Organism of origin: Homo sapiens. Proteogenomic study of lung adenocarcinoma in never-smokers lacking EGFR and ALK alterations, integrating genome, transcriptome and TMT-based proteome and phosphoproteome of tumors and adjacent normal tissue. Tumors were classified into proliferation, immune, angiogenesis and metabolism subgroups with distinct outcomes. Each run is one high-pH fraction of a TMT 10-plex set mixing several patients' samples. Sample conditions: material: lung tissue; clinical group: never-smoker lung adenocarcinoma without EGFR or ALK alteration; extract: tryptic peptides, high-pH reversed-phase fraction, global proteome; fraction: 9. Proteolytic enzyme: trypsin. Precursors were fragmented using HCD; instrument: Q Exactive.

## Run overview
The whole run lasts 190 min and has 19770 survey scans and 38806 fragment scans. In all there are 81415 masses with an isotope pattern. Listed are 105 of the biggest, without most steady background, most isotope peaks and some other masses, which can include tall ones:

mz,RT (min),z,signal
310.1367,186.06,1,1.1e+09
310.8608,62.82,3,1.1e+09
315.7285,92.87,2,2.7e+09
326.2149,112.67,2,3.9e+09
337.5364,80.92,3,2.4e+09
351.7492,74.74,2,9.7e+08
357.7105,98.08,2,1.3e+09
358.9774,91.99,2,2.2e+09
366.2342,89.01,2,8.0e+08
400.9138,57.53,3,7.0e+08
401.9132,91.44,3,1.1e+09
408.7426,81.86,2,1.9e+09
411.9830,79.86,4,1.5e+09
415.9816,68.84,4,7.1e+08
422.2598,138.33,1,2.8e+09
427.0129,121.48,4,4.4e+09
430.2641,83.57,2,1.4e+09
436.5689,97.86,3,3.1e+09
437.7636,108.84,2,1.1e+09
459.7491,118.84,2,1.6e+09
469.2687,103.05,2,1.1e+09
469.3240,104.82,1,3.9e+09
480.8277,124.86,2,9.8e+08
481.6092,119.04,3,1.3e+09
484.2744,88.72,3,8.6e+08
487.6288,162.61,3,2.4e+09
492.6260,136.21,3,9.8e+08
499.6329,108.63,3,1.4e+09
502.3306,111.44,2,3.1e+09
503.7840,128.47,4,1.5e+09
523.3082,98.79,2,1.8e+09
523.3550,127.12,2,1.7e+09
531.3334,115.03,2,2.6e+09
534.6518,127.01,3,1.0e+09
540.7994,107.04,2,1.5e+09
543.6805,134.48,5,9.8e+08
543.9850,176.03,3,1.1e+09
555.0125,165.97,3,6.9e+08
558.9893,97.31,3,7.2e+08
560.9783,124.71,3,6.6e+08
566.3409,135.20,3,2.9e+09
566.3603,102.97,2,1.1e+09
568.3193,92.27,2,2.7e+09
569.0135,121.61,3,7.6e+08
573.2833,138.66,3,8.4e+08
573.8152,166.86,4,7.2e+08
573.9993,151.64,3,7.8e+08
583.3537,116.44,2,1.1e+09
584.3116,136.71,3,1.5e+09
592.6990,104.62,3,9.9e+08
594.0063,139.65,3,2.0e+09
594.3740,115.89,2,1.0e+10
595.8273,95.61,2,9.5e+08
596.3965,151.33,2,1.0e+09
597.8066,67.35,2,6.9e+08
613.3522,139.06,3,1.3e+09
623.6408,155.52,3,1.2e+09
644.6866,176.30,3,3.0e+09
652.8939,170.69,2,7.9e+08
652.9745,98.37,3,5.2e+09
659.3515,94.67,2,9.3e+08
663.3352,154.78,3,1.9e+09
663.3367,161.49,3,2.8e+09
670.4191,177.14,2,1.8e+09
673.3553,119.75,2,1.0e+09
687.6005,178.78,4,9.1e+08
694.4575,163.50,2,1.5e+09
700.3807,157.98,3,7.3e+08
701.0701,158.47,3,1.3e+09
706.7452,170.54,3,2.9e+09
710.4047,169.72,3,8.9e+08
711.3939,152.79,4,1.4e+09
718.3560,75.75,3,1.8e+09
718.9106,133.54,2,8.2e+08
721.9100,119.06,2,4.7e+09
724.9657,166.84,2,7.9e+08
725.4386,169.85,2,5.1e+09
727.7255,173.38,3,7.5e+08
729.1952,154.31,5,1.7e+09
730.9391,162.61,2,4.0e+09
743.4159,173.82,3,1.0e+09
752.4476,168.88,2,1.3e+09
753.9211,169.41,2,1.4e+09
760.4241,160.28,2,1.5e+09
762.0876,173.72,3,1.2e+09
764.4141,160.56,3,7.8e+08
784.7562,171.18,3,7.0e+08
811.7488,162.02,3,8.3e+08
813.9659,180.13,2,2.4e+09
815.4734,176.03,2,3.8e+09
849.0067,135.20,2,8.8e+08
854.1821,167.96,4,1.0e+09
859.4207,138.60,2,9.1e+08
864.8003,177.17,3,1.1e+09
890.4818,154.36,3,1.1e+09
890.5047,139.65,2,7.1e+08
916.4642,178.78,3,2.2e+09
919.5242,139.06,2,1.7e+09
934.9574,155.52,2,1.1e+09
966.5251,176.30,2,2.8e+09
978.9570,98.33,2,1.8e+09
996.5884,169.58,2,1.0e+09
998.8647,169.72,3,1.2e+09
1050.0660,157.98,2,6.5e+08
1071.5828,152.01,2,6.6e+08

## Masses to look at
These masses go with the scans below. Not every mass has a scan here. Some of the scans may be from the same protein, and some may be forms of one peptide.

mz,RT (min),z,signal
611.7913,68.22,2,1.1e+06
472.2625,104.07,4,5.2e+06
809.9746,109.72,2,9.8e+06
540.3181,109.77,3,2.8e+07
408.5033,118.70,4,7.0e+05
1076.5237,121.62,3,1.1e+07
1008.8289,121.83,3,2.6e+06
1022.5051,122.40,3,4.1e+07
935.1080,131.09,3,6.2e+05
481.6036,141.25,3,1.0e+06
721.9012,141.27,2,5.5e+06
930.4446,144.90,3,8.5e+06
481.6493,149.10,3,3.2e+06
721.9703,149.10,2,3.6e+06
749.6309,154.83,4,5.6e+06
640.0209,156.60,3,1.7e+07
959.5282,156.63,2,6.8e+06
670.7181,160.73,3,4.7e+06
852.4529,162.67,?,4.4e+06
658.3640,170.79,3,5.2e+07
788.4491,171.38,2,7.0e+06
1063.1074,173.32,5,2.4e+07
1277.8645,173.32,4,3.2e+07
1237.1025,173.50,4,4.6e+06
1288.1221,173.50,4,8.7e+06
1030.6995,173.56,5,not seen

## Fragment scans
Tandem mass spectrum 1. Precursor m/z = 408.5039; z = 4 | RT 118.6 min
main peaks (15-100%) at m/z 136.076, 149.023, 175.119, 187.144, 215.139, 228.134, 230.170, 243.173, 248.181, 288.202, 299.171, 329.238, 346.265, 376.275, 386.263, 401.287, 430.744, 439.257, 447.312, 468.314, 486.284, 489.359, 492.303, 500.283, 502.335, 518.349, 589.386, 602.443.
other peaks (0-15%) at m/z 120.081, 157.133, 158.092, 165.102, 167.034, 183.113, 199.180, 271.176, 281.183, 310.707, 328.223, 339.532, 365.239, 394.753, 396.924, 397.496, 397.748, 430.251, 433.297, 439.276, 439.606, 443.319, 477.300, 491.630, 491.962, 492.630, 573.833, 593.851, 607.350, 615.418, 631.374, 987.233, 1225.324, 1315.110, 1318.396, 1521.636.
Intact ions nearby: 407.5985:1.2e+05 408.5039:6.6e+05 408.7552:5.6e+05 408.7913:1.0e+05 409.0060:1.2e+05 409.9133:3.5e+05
Marked peaks: y1 (175.119) | y2 (288.202) | y3 (401.287) | y4 (502.335) | y5 (615.418) | y6(2+) (386.263) | y8(2+) (492.303) | y9(2+) (573.833) | b1 (329.238) | b2(2+) (243.173) | b5(2+) (430.744) | b6(3+) (339.532) | y1-NH3 (158.092) | y2-NH3 (271.176) | b2-NH3 (468.314) | b3-NH3 (631.374) | b6-NH3(2+) (500.283) | b8-NH3(2+) (607.350) | internal-ITL (328.223) | immonium Y (136.076) | cleaved tag (230.170)
What it could be:
* (tmt)-VRYPDRITLIR	0.99
Protein: Serine/threonine-protein phosphatase 4 catalytic subunit (PPP4C, P60510)

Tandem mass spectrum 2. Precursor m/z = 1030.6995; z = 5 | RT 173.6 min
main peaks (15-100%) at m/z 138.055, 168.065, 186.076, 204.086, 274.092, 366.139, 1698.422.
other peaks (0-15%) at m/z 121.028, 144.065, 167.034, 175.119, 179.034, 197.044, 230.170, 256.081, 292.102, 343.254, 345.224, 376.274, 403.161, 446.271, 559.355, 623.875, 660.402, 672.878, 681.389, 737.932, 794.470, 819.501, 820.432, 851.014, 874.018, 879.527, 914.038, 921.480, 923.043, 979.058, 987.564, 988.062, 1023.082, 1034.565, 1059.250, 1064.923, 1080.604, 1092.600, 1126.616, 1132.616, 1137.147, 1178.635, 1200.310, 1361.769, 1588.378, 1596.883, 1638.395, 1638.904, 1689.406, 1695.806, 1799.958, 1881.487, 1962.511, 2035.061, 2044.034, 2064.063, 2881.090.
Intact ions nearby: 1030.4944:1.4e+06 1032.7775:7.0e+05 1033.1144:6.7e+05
Marked peaks: y1 (175.119) | y3 (345.224) | y4 (446.271) | y5 (559.355) | y6 (660.402) | y7 (820.432) | y8 (921.480) | y9 (1034.565) | b1 (343.254) | b9(2+) (623.875) | b10 (1361.769) | b10(2+) (681.389) | b11(2+) (737.932) | b12(2+) (794.470) | b13(2+) (851.014) | b14(2+) (879.527) | b15(2+) (923.043) | b16(2+) (987.564) | b17(2+) (1023.082) | b5-NH3 (819.501) | b10-NH3(2+) (672.878) | b15-H2O(2+) (914.038) | b16-NH3(2+) (979.058) | HexNAc fragment oxonium (138.055) | HexNAc fragment oxonium (144.065) | HexNAc-2H2O oxonium (168.065) | HexNAc-H2O oxonium (186.076) | HexNAc oxonium (204.086) | NeuAc-H2O oxonium (274.092) | NeuAc oxonium (292.102) | HexHexNAc oxonium (366.139) | Y0(3+) (1064.923) | Y1(3+) (1132.616) | Y2(3+) (1200.310) | Y0(2+) (1596.883) | Y1(2+) (1698.422) | Y2(2+) (1799.958) | cleaved tag (230.170) | b16(2+)+i (988.062)
What it could be:
* (tmt)-LSLHRPALEDLLLGSEAN(HexNAc5Hex4NeuAc1)LTC(cam)TLTGLR with an M+2 precursor	0.90
Protein: Immunoglobulin alpha-2 heavy chain (P0DOX2) (or a close relative)

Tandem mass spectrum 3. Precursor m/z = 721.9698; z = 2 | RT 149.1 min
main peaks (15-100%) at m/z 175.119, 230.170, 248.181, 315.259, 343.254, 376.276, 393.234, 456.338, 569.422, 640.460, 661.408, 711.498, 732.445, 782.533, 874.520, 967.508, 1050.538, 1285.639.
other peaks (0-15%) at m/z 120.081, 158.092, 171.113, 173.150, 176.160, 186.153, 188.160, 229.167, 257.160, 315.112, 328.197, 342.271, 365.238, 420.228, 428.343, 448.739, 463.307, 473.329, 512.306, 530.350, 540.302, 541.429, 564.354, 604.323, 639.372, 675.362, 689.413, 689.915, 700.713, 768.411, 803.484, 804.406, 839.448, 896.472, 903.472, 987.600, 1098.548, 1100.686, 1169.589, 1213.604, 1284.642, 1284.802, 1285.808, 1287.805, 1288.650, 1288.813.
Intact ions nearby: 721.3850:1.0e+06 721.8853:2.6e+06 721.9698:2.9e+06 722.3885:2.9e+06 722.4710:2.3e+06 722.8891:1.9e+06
Marked peaks: y1 (376.276) | y2 (463.307) | y3 (564.354) | y4 (661.408) | y5 (732.445) | y6 (803.484) | y7 (874.520) | y8 (987.600) | y9 (1100.686) | b1 (343.254) | b2 (456.338) | b3 (569.422) | b4 (640.460) | b5 (711.498) | b6 (782.533) | a1 (315.259) | a2 (428.343) | a3 (541.429) | cleaved tag (230.170)
What it could be:
* (tmt)-ILLAAAPTSK(tmt)	0.99
Protein: Striatin-interacting protein 1 (STRIP1, Q5VSL9) (or a close relative)
Probable co-eluting peptide: (tmt)-YFVEAGAMAVR [z=2] - y1 (175.119) | b2 (540.302) | y6 (604.323) | b3 (639.372) | y7 (675.362) | b4 (768.411) | y8 (804.406) | b5 (839.448) | b6 (896.472) | y9 (903.472) | b7 (967.508) | y10 (1050.538) | b8 (1098.548) | b9 (1169.589)

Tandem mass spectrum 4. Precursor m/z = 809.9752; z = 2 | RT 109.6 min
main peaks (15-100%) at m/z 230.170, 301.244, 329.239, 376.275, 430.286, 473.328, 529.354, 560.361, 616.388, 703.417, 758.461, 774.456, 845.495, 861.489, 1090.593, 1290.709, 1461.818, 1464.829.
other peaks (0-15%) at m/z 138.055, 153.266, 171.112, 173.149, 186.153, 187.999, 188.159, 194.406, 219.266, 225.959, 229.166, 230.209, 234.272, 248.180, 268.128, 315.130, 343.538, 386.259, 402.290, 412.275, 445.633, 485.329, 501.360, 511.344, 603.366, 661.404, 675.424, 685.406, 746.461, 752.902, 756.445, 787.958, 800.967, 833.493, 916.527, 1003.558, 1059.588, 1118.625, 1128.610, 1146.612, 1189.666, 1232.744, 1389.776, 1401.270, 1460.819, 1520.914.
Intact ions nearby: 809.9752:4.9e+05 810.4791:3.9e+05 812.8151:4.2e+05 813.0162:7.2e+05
Marked peaks: y1 (376.275) | y2 (473.328) | y3 (560.361) | y4 (661.404) | y5 (758.461) | y6 (845.495) | y7 (916.527) | y8 (1003.558) | y9 (1090.593) | y10 (1189.666) | y11 (1290.709) | b1 (329.239) | b2 (430.286) | b3 (529.354) | b4 (616.388) | b5 (703.417) | b6 (774.456) | b7 (861.489) | b9 (1059.588) | b10 (1146.612) | b2-H2O (412.275) | b3-H2O (511.344) | b5-H2O (685.406) | b6-H2O (756.445) | b10-H2O (1128.610) | a1 (301.244) | a2 (402.290) | a3 (501.360) | a5 (675.424) | a6 (746.461) | a7 (833.493) | a10 (1118.625) | prec-H2O(2+) (800.967) | cleaved tag (230.170)
What it could be:
* (tmt)-VTVSSASPTSPK(tmt)	0.99
Protein: Immunoglobulin alpha-2 heavy chain (P0DOX2)

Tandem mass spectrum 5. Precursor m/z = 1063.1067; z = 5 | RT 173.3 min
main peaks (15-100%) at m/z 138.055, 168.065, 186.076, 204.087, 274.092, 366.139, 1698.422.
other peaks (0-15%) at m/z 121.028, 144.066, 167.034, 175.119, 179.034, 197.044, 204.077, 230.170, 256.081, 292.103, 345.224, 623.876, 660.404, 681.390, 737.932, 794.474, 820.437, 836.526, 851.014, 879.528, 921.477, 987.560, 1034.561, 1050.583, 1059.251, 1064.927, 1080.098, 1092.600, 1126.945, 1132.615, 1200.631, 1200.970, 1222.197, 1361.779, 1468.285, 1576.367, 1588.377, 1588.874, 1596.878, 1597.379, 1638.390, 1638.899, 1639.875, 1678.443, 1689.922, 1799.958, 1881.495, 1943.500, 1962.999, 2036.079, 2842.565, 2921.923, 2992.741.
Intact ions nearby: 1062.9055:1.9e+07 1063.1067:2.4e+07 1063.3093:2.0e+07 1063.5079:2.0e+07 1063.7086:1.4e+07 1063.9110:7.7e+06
Marked peaks: y1 (175.119) | y3 (345.224) | y6 (660.404) | y7 (820.437) | y8 (921.477) | y9 (1034.561) | b5 (836.526) | b9(2+) (623.876) | b10 (1361.779) | b10(2+) (681.390) | b11(2+) (737.932) | b12(2+) (794.474) | b13(2+) (851.014) | b14(2+) (879.528) | b16(2+) (987.560) | b18(2+) (1080.098) | HexNAc fragment oxonium (138.055) | HexNAc fragment oxonium (144.066) | HexNAc-2H2O oxonium (168.065) | HexNAc-H2O oxonium (186.076) | HexNAc oxonium (204.087) | NeuAc-H2O oxonium (274.092) | NeuAc oxonium (292.103) | HexHexNAc oxonium (366.139) | Y0(3+) (1064.927) | Y1(3+) (1132.615) | Y0(2+) (1596.878) | Y1(2+) (1698.422) | Y2(2+) (1799.958) | cleaved tag (230.170) | Y0(2+)+i (1597.379)
What it could be:
* (tmt)-LSLHRPALEDLLLGSEAN(HexNAc5Hex5NeuAc1)LTC(cam)TLTGLR with an M+2 precursor	0.90
Protein: Immunoglobulin alpha-2 heavy chain (P0DOX2) (or a close relative)

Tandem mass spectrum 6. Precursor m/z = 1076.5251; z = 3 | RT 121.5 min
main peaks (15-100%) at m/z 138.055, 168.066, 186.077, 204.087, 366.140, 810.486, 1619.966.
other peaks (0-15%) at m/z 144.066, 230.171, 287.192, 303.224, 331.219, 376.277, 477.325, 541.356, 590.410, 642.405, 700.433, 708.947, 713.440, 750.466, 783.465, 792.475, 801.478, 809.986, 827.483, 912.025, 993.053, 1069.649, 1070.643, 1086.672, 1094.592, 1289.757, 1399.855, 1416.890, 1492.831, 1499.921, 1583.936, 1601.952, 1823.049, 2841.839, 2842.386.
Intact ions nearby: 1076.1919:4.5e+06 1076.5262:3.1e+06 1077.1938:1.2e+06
Marked peaks: y1 (376.277) | y2 (477.325) | y3 (590.410) | y8 (1086.672) | b1 (331.219) | b3 (541.356) | b4 (642.405) | b5 (713.440) | b6 (827.483) | y3-NH3(2+) (287.192) | y8-NH3 (1069.649) | a1 (303.224) | HexNAc fragment oxonium (138.055) | HexNAc fragment oxonium (144.066) | HexNAc-2H2O oxonium (168.066) | HexNAc-H2O oxonium (186.077) | HexNAc oxonium (204.087) | HexHexNAc oxonium (366.140) | Y0(2+) (708.947) | Y1(2+) (810.486) | Y2(2+) (912.025) | Y3(2+) (993.053) | Y0 (1416.890) | Y1 (1619.966) | Y2 (1823.049) | cleaved tag (230.171) | y8-NH3+i (1070.643)
What it could be:
* (tmt)-TPLTANITK(tmt) carrying about 1810 Da of N-glycan of unsettled composition, taking the precursor as the M+1 isotope peak	0.90
Protein: Immunoglobulin alpha-2 heavy chain (P0DOX2) (or a close relative)

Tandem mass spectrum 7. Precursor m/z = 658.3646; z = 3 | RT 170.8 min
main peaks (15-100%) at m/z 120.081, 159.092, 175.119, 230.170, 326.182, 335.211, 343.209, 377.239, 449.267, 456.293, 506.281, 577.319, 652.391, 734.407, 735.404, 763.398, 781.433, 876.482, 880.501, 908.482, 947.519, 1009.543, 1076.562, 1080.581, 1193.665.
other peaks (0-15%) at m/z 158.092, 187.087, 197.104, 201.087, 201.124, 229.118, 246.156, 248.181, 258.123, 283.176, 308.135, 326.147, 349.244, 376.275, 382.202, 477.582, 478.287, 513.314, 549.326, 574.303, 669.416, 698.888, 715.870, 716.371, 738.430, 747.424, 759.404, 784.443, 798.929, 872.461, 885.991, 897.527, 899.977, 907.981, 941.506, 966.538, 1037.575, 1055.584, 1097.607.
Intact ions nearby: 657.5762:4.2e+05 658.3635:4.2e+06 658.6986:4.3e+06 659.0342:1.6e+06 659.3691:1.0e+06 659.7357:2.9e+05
Marked peaks: y1 (175.119) | y2 (246.156) | y3 (343.209) | y4 (456.293) | y6 (669.416) | y6(2+) (335.211) | y8 (897.527) | y8(2+) (449.267) | y10 (1097.607) | y12(2+) (698.888) | y13(2+) (734.407) | y14(2+) (798.929) | b1 (377.239) | b2 (506.281) | b3 (577.319) | b4 (763.398) | b5 (876.482) | b6 (947.519) | b7 (1076.562) | b11(2+) (759.404) | y1-NH3 (158.092) | y3-NH3 (326.182) | y6-NH3 (652.391) | y7-NH3 (781.433) | y8-NH3 (880.501) | y9-NH3 (1009.543) | y10-NH3 (1080.581) | y11-NH3 (1193.665) | a1 (349.244) | a2 (478.287) | a3 (549.326) | a4 (735.404) | internal-EA (201.087) | internal-EV-CO (201.124) | internal-EV (229.118) | internal-AW (258.123) | immonium F (120.081) | immonium W (159.092) | cleaved tag (230.170)
What it could be:
* (tmt)-FEAWLAEVEGRLPAR	0.99
Protein: Formin-binding protein 1 (FNBP1, Q96RU3)

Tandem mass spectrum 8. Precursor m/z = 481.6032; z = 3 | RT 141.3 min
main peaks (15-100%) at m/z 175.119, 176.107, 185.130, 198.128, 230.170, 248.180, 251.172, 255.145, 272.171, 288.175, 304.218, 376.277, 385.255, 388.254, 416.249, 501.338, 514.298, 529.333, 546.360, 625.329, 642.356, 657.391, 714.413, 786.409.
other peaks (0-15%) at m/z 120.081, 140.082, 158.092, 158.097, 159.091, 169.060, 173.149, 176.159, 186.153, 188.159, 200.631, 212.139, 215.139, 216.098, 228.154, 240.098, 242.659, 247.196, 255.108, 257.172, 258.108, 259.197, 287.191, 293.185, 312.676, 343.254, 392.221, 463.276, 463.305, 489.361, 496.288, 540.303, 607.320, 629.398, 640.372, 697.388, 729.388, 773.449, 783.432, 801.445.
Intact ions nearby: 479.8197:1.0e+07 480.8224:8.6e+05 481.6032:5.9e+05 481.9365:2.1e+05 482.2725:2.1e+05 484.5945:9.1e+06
Marked peaks: y1 (175.119) | y2 (272.171) | y3 (385.255) | y4 (514.298) | y5 (642.356) | y6 (729.388) | y7 (786.409) | b1 (416.249) | b2 (529.333) | b3 (657.391) | b4 (714.413) | b5 (801.445) | y1-NH3 (158.092) | y2-NH3 (255.145) | y4-H2O (496.288) | y5-NH3 (625.329) | y5-H2O(2+) (312.676) | b4-NH3 (697.388) | b5-H2O (783.432) | a1 (388.254) | a2 (501.338) | a3 (629.398) | a5 (773.449) | internal-SQ (216.098) | internal-QE-H2O (240.098) | internal-QE (258.108) | immonium W (159.091) | cleaved tag (230.170)
What it could be:
* (tmt)-WLQGSQELPR	0.99
Protein: Immunoglobulin alpha-2 heavy chain (P0DOX2) (or a close relative)

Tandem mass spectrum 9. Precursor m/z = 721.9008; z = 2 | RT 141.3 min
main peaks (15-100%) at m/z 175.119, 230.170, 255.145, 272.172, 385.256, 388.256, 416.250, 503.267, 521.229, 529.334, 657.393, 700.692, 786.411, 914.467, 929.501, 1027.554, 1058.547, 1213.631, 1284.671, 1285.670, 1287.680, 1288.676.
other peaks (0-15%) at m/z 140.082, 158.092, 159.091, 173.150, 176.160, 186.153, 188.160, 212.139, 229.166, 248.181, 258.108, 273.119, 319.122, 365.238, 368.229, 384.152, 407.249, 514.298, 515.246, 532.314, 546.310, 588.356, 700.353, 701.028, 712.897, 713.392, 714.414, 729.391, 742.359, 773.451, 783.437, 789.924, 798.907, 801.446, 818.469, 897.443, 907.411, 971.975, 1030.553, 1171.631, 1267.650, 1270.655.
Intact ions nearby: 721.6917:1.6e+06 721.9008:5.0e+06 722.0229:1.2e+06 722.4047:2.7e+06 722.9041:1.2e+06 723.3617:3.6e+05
The same neutral mass as scan 8, at another charge and at about the same time. Shared peaks include that scan's b4, b5, y1, y2, y3, y4, y6 and y7.
Marked peaks: y1 (175.119) | y2 (272.172) | y3 (385.256) | y4 (514.298) | y6 (729.391) | y7 (786.411) | y8 (914.467) | y9 (1027.554) | b1 (416.250) | b2 (529.334) | b3 (657.393) | b4 (714.414) | b5 (801.446) | b6 (929.501) | b7 (1058.547) | b8 (1171.631) | y1-NH3 (158.092) | y2-NH3 (255.145) | y3-NH3 (368.229) | y8-NH3 (897.443) | b5-H2O (783.437) | a1 (388.256) | a5 (773.451) | a7 (1030.553) | prec-H2O(2+) (712.897) | prec-NH3(2+) (713.392) | internal-QE (258.108) | internal-QGS (273.119) | immonium W (159.091) | cleaved tag (230.170)
What it could be:
* (tmt)-WLQGSQELPR	0.99
Protein: Immunoglobulin alpha-2 heavy chain (P0DOX2) (or a close relative)

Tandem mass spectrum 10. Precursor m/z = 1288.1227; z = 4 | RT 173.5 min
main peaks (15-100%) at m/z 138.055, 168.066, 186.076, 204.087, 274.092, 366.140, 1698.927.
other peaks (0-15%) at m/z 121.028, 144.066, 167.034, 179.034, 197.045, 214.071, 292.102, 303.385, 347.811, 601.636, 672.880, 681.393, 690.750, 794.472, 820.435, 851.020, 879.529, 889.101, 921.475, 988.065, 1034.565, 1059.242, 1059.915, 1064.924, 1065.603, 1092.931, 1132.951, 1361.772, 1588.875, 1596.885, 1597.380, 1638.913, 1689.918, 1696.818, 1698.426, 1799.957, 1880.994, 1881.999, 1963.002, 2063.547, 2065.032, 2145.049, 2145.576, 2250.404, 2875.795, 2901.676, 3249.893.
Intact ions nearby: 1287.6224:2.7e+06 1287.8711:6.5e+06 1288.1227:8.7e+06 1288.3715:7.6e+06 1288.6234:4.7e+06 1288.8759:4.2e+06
Marked peaks: y7 (820.435) | y8 (921.475) | y9 (1034.565) | b10 (1361.772) | b10(2+) (681.393) | b12(2+) (794.472) | b13(2+) (851.020) | b14(2+) (879.529) | b10-NH3(2+) (672.880) | HexNAc fragment oxonium (138.055) | HexNAc fragment oxonium (144.066) | HexNAc-2H2O oxonium (168.066) | HexNAc-H2O oxonium (186.076) | HexNAc oxonium (204.087) | NeuAc-H2O oxonium (274.092) | NeuAc oxonium (292.102) | HexHexNAc oxonium (366.140) | Y0(3+) (1064.924) | Y0(2+) (1596.885) | Y1(2+) (1698.426) | Y2(2+) (1799.957) | Y3(2+) (1880.994) | Y0(2+)+i (1597.380) | Y1(2+)+i (1698.927)
What it could be:
* (tmt)-LSLHRPALEDLLLGSEAN(HexNAc5Hex4NeuAc1)LTC(cam)TLTGLR with an M+2 precursor	0.90
Protein: Immunoglobulin alpha-2 heavy chain (P0DOX2) (or a close relative)

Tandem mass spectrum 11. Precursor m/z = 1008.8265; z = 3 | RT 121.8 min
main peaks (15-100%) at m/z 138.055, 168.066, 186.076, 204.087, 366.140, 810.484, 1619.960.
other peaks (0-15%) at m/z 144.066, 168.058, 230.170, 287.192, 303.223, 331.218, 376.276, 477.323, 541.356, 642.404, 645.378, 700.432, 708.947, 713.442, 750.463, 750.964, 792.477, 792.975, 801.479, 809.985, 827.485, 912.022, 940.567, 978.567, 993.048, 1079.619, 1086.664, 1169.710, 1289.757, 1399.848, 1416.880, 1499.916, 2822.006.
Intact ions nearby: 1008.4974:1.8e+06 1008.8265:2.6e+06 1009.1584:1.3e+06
Marked peaks: y1 (376.276) | y2 (477.323) | y8 (1086.664) | b1 (331.218) | b3 (541.356) | b4 (642.404) | b5 (713.442) | b6 (827.485) | b7 (940.567) | y3-NH3(2+) (287.192) | a1 (303.223) | HexNAc fragment oxonium (138.055) | HexNAc fragment oxonium (144.066) | HexNAc-2H2O oxonium (168.066) | HexNAc-H2O oxonium (186.076) | HexNAc oxonium (204.087) | HexHexNAc oxonium (366.140) | Y0(2+) (708.947) | Y1(2+) (810.484) | Y2(2+) (912.022) | Y3(2+) (993.048) | Y0 (1416.880) | Y1 (1619.960) | cleaved tag (230.170)
What it could be:
* (tmt)-TPLTANITK(tmt) with an N-glycan of about 1607 Da, composition not settled, taking the precursor as the M+1 isotope peak	0.90
Protein: Immunoglobulin alpha-2 heavy chain (P0DOX2) (or a close relative)

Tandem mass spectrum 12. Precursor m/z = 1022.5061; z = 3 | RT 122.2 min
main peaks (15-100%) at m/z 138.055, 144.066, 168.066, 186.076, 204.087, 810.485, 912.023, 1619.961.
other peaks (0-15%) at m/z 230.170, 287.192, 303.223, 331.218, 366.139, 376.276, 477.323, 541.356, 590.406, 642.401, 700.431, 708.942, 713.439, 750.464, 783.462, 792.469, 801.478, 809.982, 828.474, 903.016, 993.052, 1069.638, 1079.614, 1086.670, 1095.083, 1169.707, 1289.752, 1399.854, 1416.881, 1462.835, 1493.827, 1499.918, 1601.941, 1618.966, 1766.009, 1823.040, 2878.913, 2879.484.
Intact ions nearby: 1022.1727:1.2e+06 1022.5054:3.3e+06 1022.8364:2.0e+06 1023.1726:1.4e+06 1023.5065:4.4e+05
Marked peaks: y1 (376.276) | y2 (477.323) | y3 (590.406) | y8 (1086.670) | b1 (331.218) | b3 (541.356) | b4 (642.401) | b5 (713.439) | y3-NH3(2+) (287.192) | y8-NH3 (1069.638) | a1 (303.223) | HexNAc fragment oxonium (138.055) | HexNAc fragment oxonium (144.066) | HexNAc-2H2O oxonium (168.066) | HexNAc-H2O oxonium (186.076) | HexNAc oxonium (204.087) | HexHexNAc oxonium (366.139) | Y0(2+) (708.942) | Y1(2+) (810.485) | Y2(2+) (912.023) | Y3(2+) (993.052) | Y0 (1416.881) | Y1 (1619.961) | Y1+Fuc (1766.009) | Y2 (1823.040) | cleaved tag (230.170)
What it could be:
* (tmt)-TPLTAN(HexNAc5Hex3Fuc1)ITK(tmt) with an M+1 precursor	0.90
Protein: Immunoglobulin alpha-2 heavy chain (P0DOX2) (or a close relative)

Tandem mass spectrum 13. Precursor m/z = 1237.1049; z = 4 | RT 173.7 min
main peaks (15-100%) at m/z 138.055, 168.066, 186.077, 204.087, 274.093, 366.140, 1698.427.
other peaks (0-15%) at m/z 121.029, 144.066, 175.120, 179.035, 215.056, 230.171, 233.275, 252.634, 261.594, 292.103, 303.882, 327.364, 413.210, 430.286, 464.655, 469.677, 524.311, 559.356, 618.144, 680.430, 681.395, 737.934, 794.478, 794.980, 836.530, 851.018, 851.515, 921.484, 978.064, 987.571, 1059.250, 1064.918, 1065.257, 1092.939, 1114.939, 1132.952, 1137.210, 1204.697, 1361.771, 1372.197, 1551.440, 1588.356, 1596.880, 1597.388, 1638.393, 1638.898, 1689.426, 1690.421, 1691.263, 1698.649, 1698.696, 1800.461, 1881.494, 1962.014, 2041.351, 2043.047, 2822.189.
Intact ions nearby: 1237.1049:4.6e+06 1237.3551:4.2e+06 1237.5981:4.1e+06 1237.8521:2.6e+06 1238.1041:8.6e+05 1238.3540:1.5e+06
Marked peaks: y1 (175.120) | y5 (559.356) | y8 (921.484) | b2 (430.286) | b4 (680.430) | b5 (836.530) | b10 (1361.771) | b10(2+) (681.395) | b11(2+) (737.934) | b12(2+) (794.478) | b13(2+) (851.018) | b16(2+) (987.571) | HexNAc fragment oxonium (138.055) | HexNAc fragment oxonium (144.066) | HexNAc-2H2O oxonium (168.066) | HexNAc-H2O oxonium (186.077) | HexNAc oxonium (204.087) | NeuAc-H2O oxonium (274.093) | NeuAc oxonium (292.103) | HexHexNAc oxonium (366.140) | Y0(3+) (1064.918) | Y0(2+) (1596.880) | Y1(2+) (1698.427) | Y4(2+) (1962.014) | Y5(2+) (2043.047) | cleaved tag (230.171) | b12(2+)+i (794.980) | b13(2+)+i (851.515) | Y0(3+)+i (1065.257) | Y0(2+)+i (1597.388)
What it could be:
* (tmt)-LSLHRPALEDLLLGSEAN(HexNAc4Hex4NeuAc1)LTC(cam)TLTGLR with an M+1 precursor	0.90
Protein: Immunoglobulin alpha-2 heavy chain (P0DOX2) (or a close relative)

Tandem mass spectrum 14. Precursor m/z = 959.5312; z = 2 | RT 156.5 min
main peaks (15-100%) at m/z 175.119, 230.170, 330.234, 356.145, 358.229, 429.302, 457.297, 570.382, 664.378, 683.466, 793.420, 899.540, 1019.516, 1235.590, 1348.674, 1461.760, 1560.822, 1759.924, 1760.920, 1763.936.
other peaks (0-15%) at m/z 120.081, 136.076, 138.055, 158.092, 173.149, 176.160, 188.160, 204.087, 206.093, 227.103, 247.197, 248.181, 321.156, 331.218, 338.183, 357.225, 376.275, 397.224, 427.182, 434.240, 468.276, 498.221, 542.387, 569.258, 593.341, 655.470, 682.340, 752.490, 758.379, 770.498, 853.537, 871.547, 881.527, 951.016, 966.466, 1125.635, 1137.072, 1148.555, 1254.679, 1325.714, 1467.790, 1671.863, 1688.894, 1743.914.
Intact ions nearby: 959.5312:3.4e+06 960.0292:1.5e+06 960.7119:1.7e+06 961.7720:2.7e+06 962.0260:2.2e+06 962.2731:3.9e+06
Marked peaks: y1 (175.119) | y2 (338.183) | y5 (593.341) | y6 (664.378) | y7 (793.420) | y9 (1019.516) | y10 (1148.555) | y11 (1235.590) | y12 (1348.674) | y13 (1461.760) | y14 (1560.822) | b1 (358.229) | b2 (457.297) | b3 (570.382) | b4 (683.466) | b5 (770.498) | b6 (899.540) | b8 (1125.635) | b9 (1254.679) | b10 (1325.714) | b12 (1467.790) | y1-NH3 (158.092) | y2-NH3 (321.156) | y3-NH3 (434.240) | b5-H2O (752.490) | b6-H2O (881.527) | a1 (330.234) | a2 (429.302) | a3 (542.387) | a4 (655.470) | a6 (871.547) | prec-NH3(2+) (951.016) | internal-EP (227.103) | internal-EPE (356.145) | internal-PEEA (427.182) | internal-PEEAA (498.221) | internal-PEEAAA (569.258) | immonium Y (136.076) | cleaved tag (230.170)
What it could be:
* (tmt)-QVLLSEPEEAAALYR	0.99
Protein: Acylamino-acid-releasing enzyme (APEH, P13798)

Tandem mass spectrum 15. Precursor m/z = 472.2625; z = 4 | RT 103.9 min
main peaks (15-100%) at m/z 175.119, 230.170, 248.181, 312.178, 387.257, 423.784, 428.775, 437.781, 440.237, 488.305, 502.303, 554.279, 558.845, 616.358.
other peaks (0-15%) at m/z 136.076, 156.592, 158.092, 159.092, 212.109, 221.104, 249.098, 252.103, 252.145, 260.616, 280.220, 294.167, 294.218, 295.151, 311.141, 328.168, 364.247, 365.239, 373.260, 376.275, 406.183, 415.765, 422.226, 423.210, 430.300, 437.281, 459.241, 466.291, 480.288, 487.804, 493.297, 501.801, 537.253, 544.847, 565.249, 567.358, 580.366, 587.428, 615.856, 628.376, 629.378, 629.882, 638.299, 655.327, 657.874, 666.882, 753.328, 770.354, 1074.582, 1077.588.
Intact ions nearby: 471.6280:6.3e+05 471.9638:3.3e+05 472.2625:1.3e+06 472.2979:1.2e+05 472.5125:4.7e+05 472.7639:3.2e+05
Marked peaks: y1 (175.119) | y2 (312.178) | y2(2+) (156.592) | y3 (440.237) | y4 (554.279) | y5 (655.327) | y5(2+) (328.168) | y6 (770.354) | y7(3+) (295.151) | b1 (587.428) | b1(2+) (294.218) | b2(2+) (387.257) | b3(2+) (437.781) | b4(2+) (502.303) | b5(2+) (558.845) | b6(2+) (616.358) | b7(2+) (666.882) | y1-NH3 (158.092) | y2-H2O (294.167) | y3-H2O (422.226) | y3-NH3 (423.210) | y3-NH3(2+) (212.109) | y4-NH3 (537.253) | y5-NH3 (638.299) | y6-NH3 (753.328) | b3-H2O(2+) (428.775) | b4-H2O(2+) (493.297) | b7-H2O(2+) (657.874) | immonium W (159.092) | cleaved tag (230.170)
What it could be:
* (tmt)-K(tmt)WTELDTNQHR	0.99
Protein: Striatin-interacting protein 1 (STRIP1, Q5VSL9)

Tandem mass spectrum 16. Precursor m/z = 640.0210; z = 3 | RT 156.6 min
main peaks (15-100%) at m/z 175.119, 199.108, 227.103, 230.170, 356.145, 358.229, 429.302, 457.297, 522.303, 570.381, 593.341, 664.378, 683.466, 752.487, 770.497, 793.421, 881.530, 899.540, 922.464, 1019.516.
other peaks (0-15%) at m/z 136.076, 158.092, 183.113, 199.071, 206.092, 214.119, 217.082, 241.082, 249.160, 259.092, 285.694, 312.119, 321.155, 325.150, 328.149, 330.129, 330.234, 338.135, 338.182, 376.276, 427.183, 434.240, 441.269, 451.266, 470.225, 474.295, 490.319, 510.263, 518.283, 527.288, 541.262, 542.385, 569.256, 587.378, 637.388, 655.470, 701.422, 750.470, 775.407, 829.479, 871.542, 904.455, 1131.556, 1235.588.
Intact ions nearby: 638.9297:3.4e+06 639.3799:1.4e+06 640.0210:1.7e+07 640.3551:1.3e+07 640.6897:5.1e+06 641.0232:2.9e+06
The same neutral mass as scan 14, in a different charge state and at about the same time. Shared peaks include that scan's b6, y1, y2, y5, y6, y7, y9 and y11.
Marked peaks: y1 (175.119) | y2 (338.182) | y3 (451.266) | y4 (522.303) | y5 (593.341) | y6 (664.378) | y7 (793.421) | y8 (922.464) | y9 (1019.516) | y9(2+) (510.263) | y11 (1235.588) | b1 (358.229) | b2 (457.297) | b3 (570.381) | b4 (683.466) | b5 (770.497) | b6 (899.540) | y1-NH3 (158.092) | y2-NH3 (321.155) | y3-NH3 (434.240) | y7-H2O (775.407) | y8-H2O (904.455) | b5-H2O (752.487) | b6-H2O (881.530) | a1 (330.234) | a2 (429.302) | a3 (542.385) | a4 (655.470) | a6 (871.542) | internal-SE-H2O (199.071) | internal-EP-CO (199.108) | internal-AAA (214.119) | internal-SE (217.082) | internal-EP (227.103) | internal-EE-H2O (241.082) | internal-EE (259.092) | internal-EEA-H2O (312.119) | internal-EEA (330.129) | internal-EPE-H2O (338.135) | internal-EPE (356.145) | internal-PEEA (427.183) | internal-PEEAAA (569.256) | immonium Y (136.076) | cleaved tag (230.170)
What it could be:
* (tmt)-QVLLSEPEEAAALYR	0.99
Protein: Acylamino-acid-releasing enzyme (APEH, P13798)

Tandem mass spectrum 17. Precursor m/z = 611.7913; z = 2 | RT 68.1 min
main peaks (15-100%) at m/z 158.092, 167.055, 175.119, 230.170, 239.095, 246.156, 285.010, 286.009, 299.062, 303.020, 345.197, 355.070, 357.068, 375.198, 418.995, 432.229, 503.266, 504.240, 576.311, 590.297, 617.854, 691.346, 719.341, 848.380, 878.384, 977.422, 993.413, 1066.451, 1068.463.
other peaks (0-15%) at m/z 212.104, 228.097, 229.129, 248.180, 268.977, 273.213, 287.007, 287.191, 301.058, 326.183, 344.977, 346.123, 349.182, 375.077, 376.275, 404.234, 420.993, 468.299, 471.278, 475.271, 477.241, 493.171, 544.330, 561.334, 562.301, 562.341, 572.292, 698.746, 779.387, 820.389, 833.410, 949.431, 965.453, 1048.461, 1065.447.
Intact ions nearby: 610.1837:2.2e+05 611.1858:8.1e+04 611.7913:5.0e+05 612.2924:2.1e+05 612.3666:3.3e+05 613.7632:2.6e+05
Marked peaks: y1 (175.119) | y2 (246.156) | y3 (375.198) | y4 (504.240) | y8 (878.384) | b1 (345.197) | b2 (432.229) | b3 (503.266) | b4 (590.297) | b5 (719.341) | b6 (848.380) | b7 (977.422) | b8 (1048.461) | y1-NH3 (158.092) | y2-NH3 (229.129) | b4-H2O (572.292) | a2 (404.234) | a3 (475.271) | a4 (562.301) | a5 (691.346) | a6 (820.389) | a7 (949.431) | internal-SEE (346.123) | cleaved tag (230.170)
What it could be:
* (tmt)-DSASEEEAR	0.99
Protein: Cell growth-regulating nucleolar protein (LYAR, Q9NX58)

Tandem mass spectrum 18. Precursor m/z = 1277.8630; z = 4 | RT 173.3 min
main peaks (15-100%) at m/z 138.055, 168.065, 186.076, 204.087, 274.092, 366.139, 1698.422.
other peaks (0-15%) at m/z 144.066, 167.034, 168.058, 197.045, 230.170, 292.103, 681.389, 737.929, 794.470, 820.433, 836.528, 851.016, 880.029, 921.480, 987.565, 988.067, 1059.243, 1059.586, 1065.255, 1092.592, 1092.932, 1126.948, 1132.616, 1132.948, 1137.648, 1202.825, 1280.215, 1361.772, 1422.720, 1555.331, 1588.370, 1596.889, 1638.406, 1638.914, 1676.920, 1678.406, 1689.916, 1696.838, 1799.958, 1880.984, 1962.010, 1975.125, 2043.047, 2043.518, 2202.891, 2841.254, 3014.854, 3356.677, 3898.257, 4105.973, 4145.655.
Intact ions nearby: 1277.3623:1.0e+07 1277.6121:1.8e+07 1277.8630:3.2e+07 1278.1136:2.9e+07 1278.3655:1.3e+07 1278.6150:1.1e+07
Marked peaks: y7 (820.433) | y8 (921.480) | b5 (836.528) | b10 (1361.772) | b10(2+) (681.389) | b11(2+) (737.929) | b12(2+) (794.470) | b13(2+) (851.016) | b16(2+) (987.565) | HexNAc fragment oxonium (138.055) | HexNAc fragment oxonium (144.066) | HexNAc-2H2O oxonium (168.065) | HexNAc-H2O oxonium (186.076) | HexNAc oxonium (204.087) | NeuAc-H2O oxonium (274.092) | NeuAc oxonium (292.103) | HexHexNAc oxonium (366.139) | Y1(3+) (1132.616) | Y0(2+) (1596.889) | Y1(2+) (1698.422) | Y2(2+) (1799.958) | Y3(2+) (1880.984) | Y4(2+) (1962.010) | Y5(2+) (2043.047) | cleaved tag (230.170) | b16(2+)+i (988.067) | Y1(3+)+i (1132.948)
What it could be:
* (tmt)-LSLHRPALEDLLLGSEAN(HexNAc4Hex5NeuAc1)LTC(cam)TLTGLR with an M+2 precursor	0.90
Protein: Immunoglobulin alpha-2 heavy chain (P0DOX2) (or a close relative)

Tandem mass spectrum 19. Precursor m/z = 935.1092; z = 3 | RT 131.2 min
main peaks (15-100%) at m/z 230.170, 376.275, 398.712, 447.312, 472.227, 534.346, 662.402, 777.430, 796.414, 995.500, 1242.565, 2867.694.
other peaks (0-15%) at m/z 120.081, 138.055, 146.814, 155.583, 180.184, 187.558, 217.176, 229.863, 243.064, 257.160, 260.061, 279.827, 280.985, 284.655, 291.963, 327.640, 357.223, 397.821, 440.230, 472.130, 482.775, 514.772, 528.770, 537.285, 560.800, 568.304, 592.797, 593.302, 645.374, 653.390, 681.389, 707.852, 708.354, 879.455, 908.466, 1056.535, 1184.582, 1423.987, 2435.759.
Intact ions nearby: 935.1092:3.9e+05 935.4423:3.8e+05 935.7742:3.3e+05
Marked peaks: y1 (376.275) | y2 (447.312) | y3 (534.346) | y4 (662.402) | y5 (777.430) | y6 (908.466) | y7 (995.500) | y9 (1242.565) | b3 (568.304) | b3(2+) (284.655) | b4 (681.389) | b5 (796.414) | b5(2+) (398.712) | b6(2+) (472.227) | b7 (1056.535) | b7(2+) (528.770) | b8 (1184.582) | b8(2+) (592.797) | y4-NH3 (645.374) | b6-CH4SO (879.455) | b10-H2O(2+) (707.852) | a4 (653.390) | immonium F (120.081) | cleaved tag (230.170) | b8(2+)+i (593.302) | b10-H2O(2+)+i (708.354)
What it could be:
* (tmt)-SHNLDM(ox)IQFTESC(cam)SMDQSAK(tmt)	0.99
Protein: Cathepsin E (CTSE, P14091)

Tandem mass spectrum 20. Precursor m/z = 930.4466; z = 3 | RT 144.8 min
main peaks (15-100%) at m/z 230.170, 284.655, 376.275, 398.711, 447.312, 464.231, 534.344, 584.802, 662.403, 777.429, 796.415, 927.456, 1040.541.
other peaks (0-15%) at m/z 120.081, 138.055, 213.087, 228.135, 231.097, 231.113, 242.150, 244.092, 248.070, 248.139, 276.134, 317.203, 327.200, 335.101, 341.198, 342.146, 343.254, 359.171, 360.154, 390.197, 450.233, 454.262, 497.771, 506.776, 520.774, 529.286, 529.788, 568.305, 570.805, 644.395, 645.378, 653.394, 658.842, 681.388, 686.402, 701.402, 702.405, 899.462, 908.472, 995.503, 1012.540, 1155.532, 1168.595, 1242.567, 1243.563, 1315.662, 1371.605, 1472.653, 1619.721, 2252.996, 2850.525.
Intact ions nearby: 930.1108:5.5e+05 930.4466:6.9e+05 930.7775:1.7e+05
Marked peaks: y1 (376.275) | y2 (447.312) | y3 (534.344) | y4 (662.403) | y5 (777.429) | y6 (908.472) | y7 (995.503) | y8 (1155.532) | y9 (1242.567) | y10 (1371.605) | y11 (1472.653) | y12 (1619.721) | b1 (317.203) | b2 (454.262) | b3 (568.305) | b3(2+) (284.655) | b4 (681.388) | b4(2+) (341.198) | b5 (796.415) | b5(2+) (398.711) | b6 (927.456) | b6(2+) (464.231) | b7 (1040.541) | b7(2+) (520.774) | b8 (1168.595) | b8(2+) (584.802) | b9 (1315.662) | y4-H2O (644.395) | y4-NH3 (645.378) | b5-NH3(2+) (390.197) | a4 (653.394) | a6 (899.462) | a7 (1012.540) | internal-TE-H2O (213.087) | internal-NL (228.135) | internal-TE (231.097) | internal-IQ (242.150) | internal-DQ (244.092) | internal-SC(cam) (248.070) | internal-QF-CO (248.139) | internal-QF (276.134) | internal-SC(cam)S (335.101) | immonium F (120.081) | cleaved tag (230.170) | y9+i (1243.563)
What it could be:
* (tmt)-SHNLDMIQFTESC(cam)SMDQSAK(tmt) with an M+2 precursor	0.99
Protein: Cathepsin E (CTSE, P14091)

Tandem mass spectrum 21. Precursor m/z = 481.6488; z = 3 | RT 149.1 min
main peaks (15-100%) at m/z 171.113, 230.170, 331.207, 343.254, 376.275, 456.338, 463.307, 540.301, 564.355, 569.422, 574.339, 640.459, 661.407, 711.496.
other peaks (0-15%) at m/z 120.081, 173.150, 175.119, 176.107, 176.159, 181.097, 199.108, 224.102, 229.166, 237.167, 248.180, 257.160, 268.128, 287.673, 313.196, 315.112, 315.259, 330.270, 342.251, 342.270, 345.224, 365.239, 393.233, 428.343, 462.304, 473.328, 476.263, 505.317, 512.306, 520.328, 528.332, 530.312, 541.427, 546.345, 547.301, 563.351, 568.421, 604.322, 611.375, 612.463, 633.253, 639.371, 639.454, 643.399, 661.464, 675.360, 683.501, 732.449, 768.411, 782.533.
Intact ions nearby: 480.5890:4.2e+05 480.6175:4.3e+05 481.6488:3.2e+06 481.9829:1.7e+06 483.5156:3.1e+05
The same neutral mass as scan 3, at another charge and at about the same time. Recurring here: that scan's b4, b5, b6, y1, y2, y3, y4 and y5.
Marked peaks: y1 (376.275) | y2 (463.307) | y3 (564.355) | y4 (661.407) | y4(2+) (331.207) | y5 (732.449) | b1 (343.254) | b2 (456.338) | b3 (569.422) | b4 (640.459) | b5 (711.496) | b6 (782.533) | y3-H2O (546.345) | y4-H2O (643.399) | a1 (315.259) | a2 (428.343) | a3 (541.427) | a4 (612.463) | a5 (683.501) | internal-PT-CO (171.113) | internal-PT-H2O (181.097) | internal-PT (199.108) | cleaved tag (230.170)
What it could be:
* (tmt)-ILLAAAPTSK(tmt)	0.99
Protein: Striatin-interacting protein 1 (STRIP1, Q5VSL9) (or a close relative)

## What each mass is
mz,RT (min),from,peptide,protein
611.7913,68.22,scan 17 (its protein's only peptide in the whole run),(tmt)-DSASEEEAR,LYAR (rests on one peptide)
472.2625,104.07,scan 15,(tmt)-K(tmt)WTELDTNQHR,STRIP1
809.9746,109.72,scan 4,(tmt)-VTVSSASPTSPK(tmt),Immunoglobulin alpha-2 heavy chain (P0DOX2)
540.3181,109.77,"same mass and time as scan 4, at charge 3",(tmt)-VTVSSASPTSPK(tmt),Immunoglobulin alpha-2 heavy chain (P0DOX2)
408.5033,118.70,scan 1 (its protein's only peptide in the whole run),(tmt)-VRYPDRITLIR,PPP4C (rests on one peptide)
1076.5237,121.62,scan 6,"(tmt)-TPLTANITK(tmt) plus an N-glycan near 1810 Da; its composition is open, taking the precursor as the M+1 isotope peak",Immunoglobulin alpha-2 heavy chain (P0DOX2) (or a close relative)
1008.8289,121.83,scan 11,"(tmt)-TPLTANITK(tmt) with an N-glycan of about 1607 Da, composition not settled, taking the precursor as the M+1 isotope peak",Immunoglobulin alpha-2 heavy chain (P0DOX2) (or a close relative)
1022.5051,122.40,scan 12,(tmt)-TPLTAN(HexNAc5Hex3Fuc1)ITK(tmt) with an M+1 precursor,Immunoglobulin alpha-2 heavy chain (P0DOX2) (or a close relative)
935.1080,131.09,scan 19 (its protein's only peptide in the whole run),(tmt)-SHNLDM(ox)IQFTESC(cam)SMDQSAK(tmt),CTSE (rests on one peptide)
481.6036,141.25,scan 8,(tmt)-WLQGSQELPR,Immunoglobulin alpha-2 heavy chain (P0DOX2) (or a close relative)
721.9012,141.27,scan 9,(tmt)-WLQGSQELPR,Immunoglobulin alpha-2 heavy chain (P0DOX2) (or a close relative)
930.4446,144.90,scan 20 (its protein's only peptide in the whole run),(tmt)-SHNLDMIQFTESC(cam)SMDQSAK(tmt) with an M+2 precursor,CTSE (rests on one peptide)
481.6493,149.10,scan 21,(tmt)-ILLAAAPTSK(tmt),STRIP1 (or a close relative)
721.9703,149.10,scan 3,(tmt)-ILLAAAPTSK(tmt),STRIP1 (or a close relative)
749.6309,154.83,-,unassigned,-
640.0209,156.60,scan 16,(tmt)-QVLLSEPEEAAALYR,APEH
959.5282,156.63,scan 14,(tmt)-QVLLSEPEEAAALYR,APEH
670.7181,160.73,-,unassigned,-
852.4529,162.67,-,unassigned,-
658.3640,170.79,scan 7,(tmt)-FEAWLAEVEGRLPAR,FNBP1
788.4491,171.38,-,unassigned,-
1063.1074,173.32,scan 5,(tmt)-LSLHRPALEDLLLGSEAN(HexNAc5Hex5NeuAc1)LTC(cam)TLTGLR with an M+2 precursor,Immunoglobulin alpha-2 heavy chain (P0DOX2) (or a close relative)
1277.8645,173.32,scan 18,(tmt)-LSLHRPALEDLLLGSEAN(HexNAc4Hex5NeuAc1)LTC(cam)TLTGLR with an M+2 precursor,Immunoglobulin alpha-2 heavy chain (P0DOX2) (or a close relative)
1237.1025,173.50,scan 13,(tmt)-LSLHRPALEDLLLGSEAN(HexNAc4Hex4NeuAc1)LTC(cam)TLTGLR with an M+1 precursor,Immunoglobulin alpha-2 heavy chain (P0DOX2) (or a close relative)
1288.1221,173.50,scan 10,(tmt)-LSLHRPALEDLLLGSEAN(HexNAc5Hex4NeuAc1)LTC(cam)TLTGLR with an M+2 precursor,Immunoglobulin alpha-2 heavy chain (P0DOX2) (or a close relative)
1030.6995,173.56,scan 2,(tmt)-LSLHRPALEDLLLGSEAN(HexNAc5Hex4NeuAc1)LTC(cam)TLTGLR with an M+2 precursor,Immunoglobulin alpha-2 heavy chain (P0DOX2) (or a close relative)

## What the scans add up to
- Scans 2, 4, 5, 6, 8, 9, 10, 11, 12, 13 and 18: 4 peptides of Immunoglobulin alpha-2 heavy chain (P0DOX2). These scans cover residues 111-122, 229-255, 315-323 and 366-375 of its 455 residues. 3 of the peptides could also come from a close relative.
- Scans 3, 15 and 21: 2 peptides of Striatin-interacting protein 1 (STRIP1, Q5VSL9). These scans cover residues 113-123 and 527-536 of its 837 residues. 1 of the peptides could also come from a close relative.